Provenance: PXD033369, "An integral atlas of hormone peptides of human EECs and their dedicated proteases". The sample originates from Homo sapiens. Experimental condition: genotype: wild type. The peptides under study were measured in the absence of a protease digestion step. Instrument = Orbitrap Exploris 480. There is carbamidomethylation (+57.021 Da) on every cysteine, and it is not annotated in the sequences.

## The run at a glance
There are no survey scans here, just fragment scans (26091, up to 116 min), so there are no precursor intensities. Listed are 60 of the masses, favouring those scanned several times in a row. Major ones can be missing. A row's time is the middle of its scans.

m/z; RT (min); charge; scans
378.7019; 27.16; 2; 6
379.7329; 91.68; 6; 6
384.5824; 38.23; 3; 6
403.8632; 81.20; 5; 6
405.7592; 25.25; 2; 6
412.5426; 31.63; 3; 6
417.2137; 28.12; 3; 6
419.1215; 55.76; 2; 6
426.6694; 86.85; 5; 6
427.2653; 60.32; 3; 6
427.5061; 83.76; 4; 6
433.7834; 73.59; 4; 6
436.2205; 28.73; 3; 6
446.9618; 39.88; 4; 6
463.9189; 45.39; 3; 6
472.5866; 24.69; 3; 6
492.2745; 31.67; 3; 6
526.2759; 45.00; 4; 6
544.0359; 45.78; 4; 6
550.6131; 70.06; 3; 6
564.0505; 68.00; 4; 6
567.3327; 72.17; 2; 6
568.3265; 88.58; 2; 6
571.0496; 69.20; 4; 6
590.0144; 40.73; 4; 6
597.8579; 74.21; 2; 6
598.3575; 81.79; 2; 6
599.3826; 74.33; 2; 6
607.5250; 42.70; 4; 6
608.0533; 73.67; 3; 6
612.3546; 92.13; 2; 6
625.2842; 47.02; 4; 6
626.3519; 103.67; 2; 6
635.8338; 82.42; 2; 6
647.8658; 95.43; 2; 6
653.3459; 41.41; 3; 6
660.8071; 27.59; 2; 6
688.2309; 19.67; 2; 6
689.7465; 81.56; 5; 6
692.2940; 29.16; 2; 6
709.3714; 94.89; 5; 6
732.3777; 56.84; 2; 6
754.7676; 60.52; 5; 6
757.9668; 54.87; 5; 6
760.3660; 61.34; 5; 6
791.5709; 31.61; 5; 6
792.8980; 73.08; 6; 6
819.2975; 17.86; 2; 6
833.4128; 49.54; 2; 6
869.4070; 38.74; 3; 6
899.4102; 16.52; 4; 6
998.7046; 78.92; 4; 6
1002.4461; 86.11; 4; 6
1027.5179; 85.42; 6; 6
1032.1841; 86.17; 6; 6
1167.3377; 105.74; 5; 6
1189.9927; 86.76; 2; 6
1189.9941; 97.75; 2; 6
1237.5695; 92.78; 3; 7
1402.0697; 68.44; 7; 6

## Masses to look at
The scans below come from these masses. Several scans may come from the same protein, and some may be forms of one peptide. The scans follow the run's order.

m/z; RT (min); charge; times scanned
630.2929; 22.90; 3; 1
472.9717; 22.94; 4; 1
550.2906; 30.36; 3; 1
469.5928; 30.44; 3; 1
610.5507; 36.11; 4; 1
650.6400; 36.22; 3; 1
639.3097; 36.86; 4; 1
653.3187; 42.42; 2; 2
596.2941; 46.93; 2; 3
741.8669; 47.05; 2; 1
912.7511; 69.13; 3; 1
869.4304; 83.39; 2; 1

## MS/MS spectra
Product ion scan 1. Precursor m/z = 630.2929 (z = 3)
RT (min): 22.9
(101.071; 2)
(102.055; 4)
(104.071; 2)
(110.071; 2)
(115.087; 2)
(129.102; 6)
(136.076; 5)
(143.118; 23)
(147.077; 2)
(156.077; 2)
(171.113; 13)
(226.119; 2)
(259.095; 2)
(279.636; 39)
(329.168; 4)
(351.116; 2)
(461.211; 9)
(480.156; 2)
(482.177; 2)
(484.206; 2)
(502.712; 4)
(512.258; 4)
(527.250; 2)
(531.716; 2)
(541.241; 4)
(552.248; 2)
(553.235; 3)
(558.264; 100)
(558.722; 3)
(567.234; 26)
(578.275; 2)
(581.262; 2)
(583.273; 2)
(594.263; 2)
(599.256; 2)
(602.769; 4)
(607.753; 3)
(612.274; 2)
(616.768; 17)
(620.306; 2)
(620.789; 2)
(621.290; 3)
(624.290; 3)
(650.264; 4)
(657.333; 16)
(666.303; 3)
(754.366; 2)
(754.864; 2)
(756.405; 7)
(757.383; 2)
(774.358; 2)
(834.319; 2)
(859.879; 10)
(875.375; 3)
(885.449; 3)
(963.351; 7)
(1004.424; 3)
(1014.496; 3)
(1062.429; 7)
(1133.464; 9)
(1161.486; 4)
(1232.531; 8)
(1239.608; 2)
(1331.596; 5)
Annotation: 1062.429 = y8, 1133.464 = y9 +A, 1232.531 = y10 +V, 1331.596 = y11 +V, 558.264 = b5, 279.636 = b5²⁺, 657.333 = b6 +V, 329.168 = b6²⁺, 756.405 = b7 +V, 541.241 = b5-NH3, 624.290 = parent-H2O³⁺, 143.118 = internal-VA-CO, 171.113 = internal-VA, 101.071 = imm(Q)
Best hit: TGQDRVVALVDM(+15.99)DCFF
ID confidence: very likely, 90%
Alternative assignments: n/a
From: DNA polymerase eta (POLH, Q9Y253)

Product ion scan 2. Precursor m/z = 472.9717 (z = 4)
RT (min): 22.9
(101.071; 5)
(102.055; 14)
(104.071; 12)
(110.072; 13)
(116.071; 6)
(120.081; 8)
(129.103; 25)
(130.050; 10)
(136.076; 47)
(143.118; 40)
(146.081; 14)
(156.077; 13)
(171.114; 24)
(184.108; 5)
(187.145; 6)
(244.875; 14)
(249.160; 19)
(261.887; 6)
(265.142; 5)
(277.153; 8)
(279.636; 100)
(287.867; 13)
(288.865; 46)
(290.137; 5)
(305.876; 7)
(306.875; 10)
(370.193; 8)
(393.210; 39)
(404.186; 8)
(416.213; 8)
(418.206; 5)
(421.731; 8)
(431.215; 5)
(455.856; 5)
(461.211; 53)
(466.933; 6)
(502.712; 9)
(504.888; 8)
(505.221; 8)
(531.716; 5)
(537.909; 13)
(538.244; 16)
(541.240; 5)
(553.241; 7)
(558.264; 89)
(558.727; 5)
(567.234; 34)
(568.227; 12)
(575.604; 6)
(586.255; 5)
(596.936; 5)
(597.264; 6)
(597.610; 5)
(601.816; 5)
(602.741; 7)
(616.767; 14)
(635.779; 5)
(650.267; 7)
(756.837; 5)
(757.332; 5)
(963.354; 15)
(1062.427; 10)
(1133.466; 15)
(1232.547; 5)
The same neutral mass as scan 1, at another charge and at about the same time. Shared peaks include scan 1's b5, b5²⁺, y8 and y9.
Annotation: 1062.427 = y8, 1133.466 = y9 +A, 558.264 = b5, 279.636 = b5²⁺, 541.240 = b5-NH3, 370.193 = b7-NH3²⁺, 101.071 = imm(Q), 120.081 = imm(F)
Best hit: TGQDRVVALVDM(+15.99)DCFF
ID confidence: likely, 75%
Alternative assignments: n/a
From: DNA polymerase eta (POLH, Q9Y253), if the peptide is right

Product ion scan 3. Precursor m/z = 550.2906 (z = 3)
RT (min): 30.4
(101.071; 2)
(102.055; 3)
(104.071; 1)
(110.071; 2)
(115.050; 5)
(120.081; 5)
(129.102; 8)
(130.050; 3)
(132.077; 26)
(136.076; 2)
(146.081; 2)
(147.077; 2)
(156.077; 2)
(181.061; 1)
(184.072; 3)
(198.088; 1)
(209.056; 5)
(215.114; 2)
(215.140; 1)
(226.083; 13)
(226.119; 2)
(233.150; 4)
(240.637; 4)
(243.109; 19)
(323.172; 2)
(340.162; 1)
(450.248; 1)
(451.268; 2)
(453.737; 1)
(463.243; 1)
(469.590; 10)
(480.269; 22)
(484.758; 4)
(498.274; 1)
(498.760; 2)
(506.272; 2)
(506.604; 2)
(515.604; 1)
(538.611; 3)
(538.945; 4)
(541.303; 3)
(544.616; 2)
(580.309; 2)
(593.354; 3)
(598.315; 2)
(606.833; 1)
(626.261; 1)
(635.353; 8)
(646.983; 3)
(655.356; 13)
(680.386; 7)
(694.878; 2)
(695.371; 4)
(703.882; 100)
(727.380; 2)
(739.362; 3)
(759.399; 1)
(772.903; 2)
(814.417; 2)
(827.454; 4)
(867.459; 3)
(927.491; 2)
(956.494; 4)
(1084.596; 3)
Annotation: 156.077 = y1 +H, 480.269 = y4 +PRA, 240.637 = y4²⁺, 593.354 = y5 +I, 680.386 = y6 +S, 827.454 = y7 +F, 956.494 = y8 +E, 1084.596 = y9 +K, 606.833 = y10²⁺ +Q, 655.356 = y11²⁺ +P, 703.882 = y12²⁺ +P, 469.590 = y12³⁺, 243.109 = b2 +NQ, 340.162 = b3 +P, 463.243 = y4-NH3, 598.315 = y10-NH3²⁺, 694.878 = y12-H2O²⁺, 695.371 = y12-NH3²⁺, 759.399 = y13-NH3²⁺, 226.083 = b2-NH3, 215.114 = a2, 544.616 = parent-NH3³⁺, 226.119 = internal-QP, 323.172 = internal-QPP, 451.268 = internal-PPQK, 580.309 = internal-PPQKE, 727.380 = internal-PPQKEF, 101.071 = imm(Q), 102.055 = imm(E), 110.071 = imm(H), 120.081 = imm(F)
Best hit: NQPPQKEFSIPRAH
ID confidence: near certain, 99%
Alternative assignments: n/a
From: Retinoic acid-induced protein 3 (GPRC5A, Q8NFJ5)

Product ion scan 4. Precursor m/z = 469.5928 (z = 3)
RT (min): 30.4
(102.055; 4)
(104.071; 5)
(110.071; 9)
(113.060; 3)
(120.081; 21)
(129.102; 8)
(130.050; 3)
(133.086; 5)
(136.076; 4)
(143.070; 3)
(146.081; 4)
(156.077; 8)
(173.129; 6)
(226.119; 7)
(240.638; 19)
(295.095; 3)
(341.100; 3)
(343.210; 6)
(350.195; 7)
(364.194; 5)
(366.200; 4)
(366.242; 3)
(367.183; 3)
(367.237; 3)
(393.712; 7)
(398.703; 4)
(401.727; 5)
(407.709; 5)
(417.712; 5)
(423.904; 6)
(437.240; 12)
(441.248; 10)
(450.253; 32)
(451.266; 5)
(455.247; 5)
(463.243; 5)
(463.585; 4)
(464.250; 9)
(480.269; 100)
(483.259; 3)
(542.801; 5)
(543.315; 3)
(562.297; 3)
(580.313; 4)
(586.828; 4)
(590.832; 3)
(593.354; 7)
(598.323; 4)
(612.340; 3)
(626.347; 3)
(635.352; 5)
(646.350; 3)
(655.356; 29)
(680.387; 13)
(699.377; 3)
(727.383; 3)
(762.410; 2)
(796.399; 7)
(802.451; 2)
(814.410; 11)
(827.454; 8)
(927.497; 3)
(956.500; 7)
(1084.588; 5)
Relative to scan 3, the neutral mass is about 242.09 Da lighter. Recurring here: scan 3's y4, y4²⁺, y5, y6, y7, y8, y9 and y11²⁺.
Annotation: 156.077 = y1 +H, 480.269 = y4 +PRA, 240.638 = y4²⁺, 593.354 = y5 +I, 680.387 = y6 +S, 827.454 = y7 +F, 956.500 = y8 +E, 1084.588 = y9 +K, 542.801 = y9²⁺, 655.356 = y11²⁺ +PQ, 437.240 = y11³⁺, 451.266 = b4, 580.313 = b5 +E, 727.383 = b6 +F, 364.194 = b6²⁺, 814.410 = b7 +S, 407.709 = b7²⁺, 927.497 = b8 +I, 464.250 = b8²⁺, 590.832 = b10²⁺ +PR, 626.347 = b11²⁺ +A, 463.243 = y4-NH3, 646.350 = y11-H2O²⁺, 562.297 = b5-H2O, 796.399 = b7-H2O, 398.703 = b7-H2O²⁺, 455.247 = b8-H2O²⁺, 463.585 = parent-H2O³⁺, 226.119 = internal-PQ, 483.259 = internal-PQKE, 102.055 = imm(E), 110.071 = imm(H), 120.081 = imm(F)
Best hit: PPQKEFSIPRAH
ID confidence: near certain, 99%
Alternative assignments: n/a
From: Retinoic acid-induced protein 3 (GPRC5A, Q8NFJ5)

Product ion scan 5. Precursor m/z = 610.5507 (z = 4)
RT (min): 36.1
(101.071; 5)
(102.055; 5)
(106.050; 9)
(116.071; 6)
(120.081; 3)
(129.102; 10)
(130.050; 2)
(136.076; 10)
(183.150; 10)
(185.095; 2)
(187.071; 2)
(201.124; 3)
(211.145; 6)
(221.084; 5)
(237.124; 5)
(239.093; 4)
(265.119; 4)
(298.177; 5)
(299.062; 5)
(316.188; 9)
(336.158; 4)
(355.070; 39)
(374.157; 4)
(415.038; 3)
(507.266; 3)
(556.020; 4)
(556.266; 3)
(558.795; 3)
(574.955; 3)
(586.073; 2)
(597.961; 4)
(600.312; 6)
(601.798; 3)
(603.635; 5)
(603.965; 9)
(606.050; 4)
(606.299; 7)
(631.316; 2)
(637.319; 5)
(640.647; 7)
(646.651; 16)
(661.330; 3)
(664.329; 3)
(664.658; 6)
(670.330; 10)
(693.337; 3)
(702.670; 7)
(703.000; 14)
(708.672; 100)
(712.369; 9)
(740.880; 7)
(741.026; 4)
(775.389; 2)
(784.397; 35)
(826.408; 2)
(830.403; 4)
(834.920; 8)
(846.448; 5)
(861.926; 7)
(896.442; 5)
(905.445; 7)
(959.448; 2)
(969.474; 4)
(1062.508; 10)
Annotation: 106.050 = y1 +S, 316.188 = y3 +PL, 740.880 = y14²⁺, 600.312 = b5, 830.403 = b7 +TE, 959.448 = b8 +E, 826.408 = b14²⁺, 861.926 = b15²⁺ +A, 574.955 = b15³⁺, 905.445 = b16²⁺ +S, 603.965 = b16³⁺, 969.474 = b17²⁺ +Q, 646.651 = b17³⁺, 670.330 = b18³⁺ +A, 1062.508 = b19²⁺ +D, 708.672 = b19³⁺, 741.026 = b20³⁺ +P, 201.124 = y2-H2O, 298.177 = y3-H2O, 896.442 = b16-H2O²⁺, 606.050 = parent-H2O⁴⁺, 606.299 = parent-NH3⁴⁺, 183.150 = internal-PL-CO, 187.071 = internal-AD, 211.145 = internal-PL, 101.071 = imm(Q), 102.055 = imm(E), 120.081 = imm(F)
Best hit: RSLQDTEEKSRSFSASQADPLS
ID confidence: near certain, 99%
Alternative assignments: n/a
From: Pro-glucagon (GCG, P01275)

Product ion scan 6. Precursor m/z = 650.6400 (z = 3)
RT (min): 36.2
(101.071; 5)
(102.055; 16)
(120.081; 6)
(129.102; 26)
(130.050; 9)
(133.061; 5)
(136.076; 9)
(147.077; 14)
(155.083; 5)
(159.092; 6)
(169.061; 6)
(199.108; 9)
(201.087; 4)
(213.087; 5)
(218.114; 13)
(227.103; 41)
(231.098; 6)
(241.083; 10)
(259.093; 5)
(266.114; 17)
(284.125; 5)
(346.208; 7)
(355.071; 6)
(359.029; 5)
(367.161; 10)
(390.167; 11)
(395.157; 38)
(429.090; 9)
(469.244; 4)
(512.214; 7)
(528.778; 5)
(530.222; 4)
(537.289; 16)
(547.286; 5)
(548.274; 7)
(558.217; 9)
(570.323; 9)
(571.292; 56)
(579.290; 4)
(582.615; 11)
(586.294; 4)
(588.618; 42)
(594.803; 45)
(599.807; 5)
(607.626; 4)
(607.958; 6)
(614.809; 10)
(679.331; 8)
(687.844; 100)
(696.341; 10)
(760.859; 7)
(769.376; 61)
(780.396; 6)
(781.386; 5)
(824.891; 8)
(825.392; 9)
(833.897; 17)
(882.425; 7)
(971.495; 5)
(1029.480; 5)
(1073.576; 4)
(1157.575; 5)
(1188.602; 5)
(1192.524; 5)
Annotation: 147.077 = y1 +Q, 218.114 = y2 +A, 346.208 = y3 +K, 1073.576 = y9, 537.289 = y9²⁺, 1188.602 = y10 +D, 594.803 = y10²⁺, 687.844 = y11²⁺ +W, 769.376 = y12²⁺ +Y, 833.897 = y13²⁺ +E, 882.425 = y14²⁺ +P, 588.618 = y14³⁺, 607.626 = y15³⁺ +G, 284.125 = b3 +EGP, 130.050 = y1-NH3, 201.087 = y2-NH3, 528.778 = y9-NH3²⁺, 586.294 = y10-NH3²⁺, 679.331 = y11-NH3²⁺, 760.859 = y12-NH3²⁺, 824.891 = y13-H2O²⁺, 169.061 = b2-H2O, 266.114 = b3-H2O, 395.157 = b4-H2O, 558.217 = b5-H2O, 102.055 = a1, 155.083 = internal-GP, 199.108 = internal-PE-CO, 213.087 = internal-ET-H2O, 227.103 = internal-PE, 231.098 = internal-ET, 390.167 = internal-PEY, 101.071 = imm(Q), 136.076 = imm(Y), 159.092 = imm(W), 607.958 = y15³⁺ M+1, 825.392 = y13-H2O²⁺ M+1
Best hit: EGPEYWDQETRNVKAQ
ID confidence: near certain, 99%
Alternative assignments: n/a
From: HLA class I histocompatibility antigen, A alpha chain (HLA-A, P04439)

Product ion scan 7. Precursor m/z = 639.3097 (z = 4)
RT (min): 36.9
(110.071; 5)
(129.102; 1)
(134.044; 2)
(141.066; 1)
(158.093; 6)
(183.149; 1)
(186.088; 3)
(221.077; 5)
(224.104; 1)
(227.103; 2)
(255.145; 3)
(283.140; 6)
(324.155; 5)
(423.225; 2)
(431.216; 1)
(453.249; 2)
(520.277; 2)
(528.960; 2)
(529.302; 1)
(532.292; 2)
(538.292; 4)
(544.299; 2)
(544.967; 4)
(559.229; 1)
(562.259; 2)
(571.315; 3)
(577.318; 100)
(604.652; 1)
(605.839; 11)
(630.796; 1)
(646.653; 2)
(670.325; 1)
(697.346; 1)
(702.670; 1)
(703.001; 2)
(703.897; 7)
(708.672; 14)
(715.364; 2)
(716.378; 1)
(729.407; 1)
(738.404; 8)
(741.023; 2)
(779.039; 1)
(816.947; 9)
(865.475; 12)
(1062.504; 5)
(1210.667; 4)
Relative to scan 5, this peptide measures about 115.04 Da heavier. Shared peaks include that scan's b17³⁺, b18³⁺, b19²⁺, b19³⁺ and b20³⁺. Moved by the same mass: scan 5's y3 to 431.216 (y4 here).
Annotation: 134.044 = y1 +D, 221.077 = y2 +S, 431.216 = y4 +PL, 646.653 = b17³⁺, 670.325 = b18³⁺ +A, 1062.504 = b19²⁺ +D, 708.672 = b19³⁺, 741.023 = b20³⁺ +P
Best hit: RSLQDTEEKSRSFSASQADPLSD
ID confidence: very likely, 90%
Alternative assignments: n/a
From: Pro-glucagon (GCG, P01275)

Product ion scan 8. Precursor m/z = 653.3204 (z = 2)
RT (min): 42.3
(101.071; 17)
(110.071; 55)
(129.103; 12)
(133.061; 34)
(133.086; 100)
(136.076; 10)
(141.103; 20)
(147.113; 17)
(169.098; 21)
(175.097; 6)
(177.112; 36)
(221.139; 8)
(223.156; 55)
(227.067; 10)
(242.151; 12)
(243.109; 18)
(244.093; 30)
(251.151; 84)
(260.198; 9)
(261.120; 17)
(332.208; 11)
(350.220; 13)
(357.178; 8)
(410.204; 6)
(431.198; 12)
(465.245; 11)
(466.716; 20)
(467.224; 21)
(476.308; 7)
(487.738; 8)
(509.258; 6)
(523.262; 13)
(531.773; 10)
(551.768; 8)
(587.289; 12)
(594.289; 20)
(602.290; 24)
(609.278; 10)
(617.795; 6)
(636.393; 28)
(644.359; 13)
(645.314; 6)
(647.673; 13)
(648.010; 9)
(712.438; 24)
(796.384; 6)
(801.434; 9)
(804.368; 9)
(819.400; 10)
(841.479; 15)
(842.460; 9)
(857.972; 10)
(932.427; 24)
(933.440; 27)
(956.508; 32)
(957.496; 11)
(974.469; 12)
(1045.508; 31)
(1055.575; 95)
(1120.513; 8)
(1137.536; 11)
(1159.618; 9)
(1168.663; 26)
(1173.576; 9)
Annotation: 133.061 = y1 +N, 261.120 = y2 +Q, 974.469 = y8, 487.738 = y8²⁺, 1137.536 = y9 +Y, 617.795 = y10²⁺ +P, 169.098 = b2 +AP, 804.368 = b7, 932.427 = b8 +Q, 466.716 = b8²⁺, 1045.508 = b9 +L, 523.262 = b9²⁺, 1173.576 = b10 +Q, 587.289 = b10²⁺, 243.109 = y2-H2O, 244.093 = y2-NH3, 357.178 = y3-NH3, 1120.513 = y9-NH3, 609.278 = y10-NH3²⁺, 141.103 = a2, 101.071 = imm(Q), 110.071 = imm(H), 136.076 = imm(Y)
Best hit: APYSTHFQLQN
ID confidence: near certain, 99%
Alternative assignments: n/a
From: Retinoic acid-induced protein 3 (GPRC5A, Q8NFJ5)

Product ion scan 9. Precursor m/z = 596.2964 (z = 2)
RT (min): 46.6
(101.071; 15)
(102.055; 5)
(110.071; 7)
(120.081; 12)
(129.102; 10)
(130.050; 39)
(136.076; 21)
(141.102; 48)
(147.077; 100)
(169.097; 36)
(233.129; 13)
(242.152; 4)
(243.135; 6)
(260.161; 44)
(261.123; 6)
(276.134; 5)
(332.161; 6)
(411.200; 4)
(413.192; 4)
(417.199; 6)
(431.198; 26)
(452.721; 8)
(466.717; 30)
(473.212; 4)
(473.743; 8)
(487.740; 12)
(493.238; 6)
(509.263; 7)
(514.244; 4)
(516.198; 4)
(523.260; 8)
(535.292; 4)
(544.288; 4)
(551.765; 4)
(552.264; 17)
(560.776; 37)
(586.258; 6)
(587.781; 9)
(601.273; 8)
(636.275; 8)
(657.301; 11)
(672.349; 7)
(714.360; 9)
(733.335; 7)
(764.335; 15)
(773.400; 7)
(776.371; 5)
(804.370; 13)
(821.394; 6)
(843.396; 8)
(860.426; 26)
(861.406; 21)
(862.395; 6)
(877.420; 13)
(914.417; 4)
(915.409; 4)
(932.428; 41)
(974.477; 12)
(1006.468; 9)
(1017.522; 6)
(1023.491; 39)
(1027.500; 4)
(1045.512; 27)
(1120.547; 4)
Relative to scan 8, the neutral mass is about 114.05 Da lighter. The peaks in common include scan 8's b2, b7, b8, b8²⁺, b9 and b9²⁺. Shifted by that mass, divided by the ion's charge: that scan's y2 to 147.077 (y1 here), y8 to 860.426 (y7 here), y9 to 1023.491 (y8 here), y10²⁺ to 560.776 (y9²⁺ here).
Annotation: 147.077 = y1 +Q, 260.161 = y2 +L, 535.292 = y4 +FQ, 672.349 = y5 +H, 773.400 = y6 +T, 860.426 = y7 +S, 1023.491 = y8 +Y, 1120.547 = y9 +P, 560.776 = y9²⁺, 169.097 = b2 +AP, 332.161 = b3 +Y, 657.301 = b6 +STH, 804.370 = b7 +F, 932.428 = b8 +Q, 466.717 = b8²⁺, 1045.512 = b9 +L, 523.260 = b9²⁺, 130.050 = y1-NH3, 242.152 = y2-H2O, 243.135 = y2-NH3, 843.396 = y7-NH3, 1006.468 = y8-NH3, 551.765 = y9-H2O²⁺, 552.264 = y9-NH3²⁺, 914.417 = b8-H2O, 915.409 = b8-NH3, 1027.500 = b9-H2O, 141.102 = a2, 776.371 = a7, 1017.522 = a9, 587.781 = parent-NH3²⁺, 233.129 = internal-PY-CO, 261.123 = internal-PY, 276.134 = internal-FQ, 413.192 = internal-HFQ, 473.212 = internal-STHF, 514.244 = internal-THFQ, 733.335 = internal-PYSTHF, 101.071 = imm(Q), 110.071 = imm(H), 120.081 = imm(F), 136.076 = imm(Y)
Best hit: APYSTHFQLQ
ID confidence: near certain, 99%
Alternative assignments: n/a
From: Retinoic acid-induced protein 3 (GPRC5A, Q8NFJ5)

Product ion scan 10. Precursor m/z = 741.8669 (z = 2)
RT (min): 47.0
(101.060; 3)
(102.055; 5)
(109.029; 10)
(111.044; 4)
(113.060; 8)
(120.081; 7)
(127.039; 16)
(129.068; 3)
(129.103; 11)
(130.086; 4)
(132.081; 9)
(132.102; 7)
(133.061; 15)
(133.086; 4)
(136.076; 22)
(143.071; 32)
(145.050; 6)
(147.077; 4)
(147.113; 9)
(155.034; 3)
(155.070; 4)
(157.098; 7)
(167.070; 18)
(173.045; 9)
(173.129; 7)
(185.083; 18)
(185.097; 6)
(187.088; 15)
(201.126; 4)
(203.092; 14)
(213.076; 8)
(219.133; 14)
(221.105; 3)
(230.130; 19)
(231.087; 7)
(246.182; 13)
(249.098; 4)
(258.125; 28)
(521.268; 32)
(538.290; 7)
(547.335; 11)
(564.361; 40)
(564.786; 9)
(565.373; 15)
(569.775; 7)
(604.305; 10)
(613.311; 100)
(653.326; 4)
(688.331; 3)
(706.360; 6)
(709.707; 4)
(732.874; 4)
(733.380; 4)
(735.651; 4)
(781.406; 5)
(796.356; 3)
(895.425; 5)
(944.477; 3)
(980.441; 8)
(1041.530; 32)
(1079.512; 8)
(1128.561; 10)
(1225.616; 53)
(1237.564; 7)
Annotation: 147.113 = y1 +K, 246.182 = y2 +V, 538.290 = y4 +YE, 781.406 = y6 +KD, 944.477 = y7 +Y, 1041.530 = y8 +P, 521.268 = y8²⁺, 1128.561 = y9 +S, 564.786 = y9²⁺, 1225.616 = y10 +P, 613.311 = y10²⁺, 258.125 = b2 +AW, 1237.564 = b10, 129.103 = y1-H2O, 130.086 = y1-NH3, 604.305 = y10-H2O²⁺, 230.130 = a2, 688.331 = internal-PSPYKD, 796.356 = internal-PYKDYE, 102.055 = imm(E), 136.076 = imm(Y)
Best hit: AWPSPYKDYEVK
ID confidence: near certain, 99%
Alternative assignments: n/a
From: Retinoic acid-induced protein 3 (GPRC5A, Q8NFJ5)

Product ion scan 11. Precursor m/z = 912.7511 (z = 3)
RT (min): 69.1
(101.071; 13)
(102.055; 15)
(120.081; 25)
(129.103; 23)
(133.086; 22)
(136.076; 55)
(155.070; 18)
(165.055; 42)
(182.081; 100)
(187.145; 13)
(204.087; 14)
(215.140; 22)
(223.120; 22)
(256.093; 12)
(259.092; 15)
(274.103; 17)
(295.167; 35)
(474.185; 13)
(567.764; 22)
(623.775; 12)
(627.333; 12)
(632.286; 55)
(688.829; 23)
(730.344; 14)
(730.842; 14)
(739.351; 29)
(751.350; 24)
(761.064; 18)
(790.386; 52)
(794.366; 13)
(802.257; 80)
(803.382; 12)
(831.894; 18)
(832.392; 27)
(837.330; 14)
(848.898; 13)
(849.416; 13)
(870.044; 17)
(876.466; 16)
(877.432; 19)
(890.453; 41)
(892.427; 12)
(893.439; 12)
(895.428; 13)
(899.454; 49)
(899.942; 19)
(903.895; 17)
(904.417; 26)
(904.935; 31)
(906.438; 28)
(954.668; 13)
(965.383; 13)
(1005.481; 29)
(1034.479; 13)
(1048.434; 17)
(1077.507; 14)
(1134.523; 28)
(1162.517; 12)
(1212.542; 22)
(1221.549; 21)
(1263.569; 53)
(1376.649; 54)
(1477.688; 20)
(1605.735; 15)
Annotation: 182.081 = y1 +Y, 295.167 = y2 +L, 790.386 = b7, 1005.481 = b9 +SQ, 1134.523 = b10 +E, 567.764 = b10²⁺, 1263.569 = b11 +E, 632.286 = b11²⁺, 1376.649 = b12 +I, 688.829 = b12²⁺, 1477.688 = b13 +T, 739.351 = b13²⁺, 803.382 = b14²⁺ +Q, 831.894 = b15²⁺ +G, 1034.479 = b18²⁺ +FEE, 1221.549 = b22²⁺, 623.775 = b11-NH3²⁺, 730.344 = b13-H2O²⁺, 730.842 = b13-NH3²⁺, 1162.517 = b21-NH3²⁺, 1212.542 = b22-H2O²⁺, 129.103 = a2, 187.145 = internal-IT-CO, 215.140 = internal-IT, 256.093 = internal-TGD-H2O, 259.092 = internal-EE, 274.103 = internal-TGD, 474.185 = internal-SQEE, 101.071 = imm(Q), 102.055 = imm(E), 120.081 = imm(F), 136.076 = imm(Y), 832.392 = b15²⁺ M+1
Best hit: GVENRAYSQEEITQGFEETGDTLY
ID confidence: near certain, 99%
Alternative assignments: n/a
From: Retinoic acid-induced protein 3 (GPRC5A, Q8NFJ5)

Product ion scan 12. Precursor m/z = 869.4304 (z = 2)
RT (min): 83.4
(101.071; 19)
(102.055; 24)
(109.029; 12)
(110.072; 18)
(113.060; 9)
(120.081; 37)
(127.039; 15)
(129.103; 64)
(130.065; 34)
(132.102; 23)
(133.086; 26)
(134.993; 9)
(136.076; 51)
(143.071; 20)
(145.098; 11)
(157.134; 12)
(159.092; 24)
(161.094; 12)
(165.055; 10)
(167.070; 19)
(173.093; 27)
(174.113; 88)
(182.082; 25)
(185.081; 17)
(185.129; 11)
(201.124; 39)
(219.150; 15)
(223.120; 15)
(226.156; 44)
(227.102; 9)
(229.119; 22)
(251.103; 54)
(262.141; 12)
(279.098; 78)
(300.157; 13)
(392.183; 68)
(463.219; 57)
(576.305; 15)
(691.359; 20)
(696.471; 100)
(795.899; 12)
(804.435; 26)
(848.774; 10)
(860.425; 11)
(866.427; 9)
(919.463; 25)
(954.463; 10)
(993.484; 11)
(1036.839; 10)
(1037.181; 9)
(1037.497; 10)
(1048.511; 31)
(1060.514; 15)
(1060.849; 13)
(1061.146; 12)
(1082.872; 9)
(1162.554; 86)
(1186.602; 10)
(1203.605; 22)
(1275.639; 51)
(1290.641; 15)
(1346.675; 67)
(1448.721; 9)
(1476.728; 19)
Annotation: 161.094 = y2 +AA, 262.141 = y3 +T, 691.359 = y6 +RSW, 804.435 = y7 +L, 919.463 = y8 +D, 1048.511 = y9 +E, 1162.554 = y10 +N, 1275.639 = y11 +L, 1346.675 = y12 +A, 279.098 = b2 +DY, 392.183 = b3 +I, 463.219 = b4 +A, 576.305 = b5 +L, 1203.605 = b10, 1290.641 = b11 +S, 1476.728 = b12 +W, 251.103 = a2, 1448.721 = a12, 860.425 = parent-H2O²⁺, 145.098 = internal-TA-CO, 157.134 = internal-IA-CO, 173.093 = internal-TA, 185.129 = internal-IA, 201.124 = internal-DL-CO, 229.119 = internal-DL, 102.055 = imm(E), 136.076 = imm(Y), 159.092 = imm(W)
Best hit: DYIALNEDLRSWTAA
ID confidence: very likely, 85%
Alternative assignments: DYLALNEDLRSWTAA [long shot, 15%]
From: HLA class I histocompatibility antigen, A alpha chain (HLA-A, P04439) (or a close relative)

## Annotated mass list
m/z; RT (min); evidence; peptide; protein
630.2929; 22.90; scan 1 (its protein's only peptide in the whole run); TGQDRVVALVDM(+15.99)DCFF; POLH (rests on one peptide)
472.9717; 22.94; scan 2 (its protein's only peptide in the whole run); TGQDRVVALVDM(+15.99)DCFF (uncertain); POLH, if the peptide is right (rests on one peptide)
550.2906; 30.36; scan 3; NQPPQKEFSIPRAH; GPRC5A
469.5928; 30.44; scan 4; PPQKEFSIPRAH; GPRC5A
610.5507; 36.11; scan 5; RSLQDTEEKSRSFSASQADPLS; GCG
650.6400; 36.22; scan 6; EGPEYWDQETRNVKAQ; HLA-A
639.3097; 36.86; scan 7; RSLQDTEEKSRSFSASQADPLSD; GCG
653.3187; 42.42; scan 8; APYSTHFQLQN; GPRC5A
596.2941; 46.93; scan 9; APYSTHFQLQ; GPRC5A
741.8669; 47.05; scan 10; AWPSPYKDYEVK; GPRC5A
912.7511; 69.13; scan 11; GVENRAYSQEEITQGFEETGDTLY; GPRC5A
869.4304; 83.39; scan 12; DYIALNEDLRSWTAA; HLA-A (or a close relative)

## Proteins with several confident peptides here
- Scans 3, 4, 8, 9, 10 and 11: 6 peptides of Retinoic acid-induced protein 3 (GPRC5A, Q8NFJ5). These scans cover residues 294-353 of its 357 residues.
- Scans 5 and 7: 2 peptides of Pro-glucagon (GCG, P01275). These scans cover residues 21-43 of its 180 residues.
- Scans 6 and 12: 2 peptides of HLA class I histocompatibility antigen, A alpha chain (HLA-A, P04439). These scans cover residues 79-94 and 146-160 of its 365 residues. 1 of the peptides could also come from a close relative.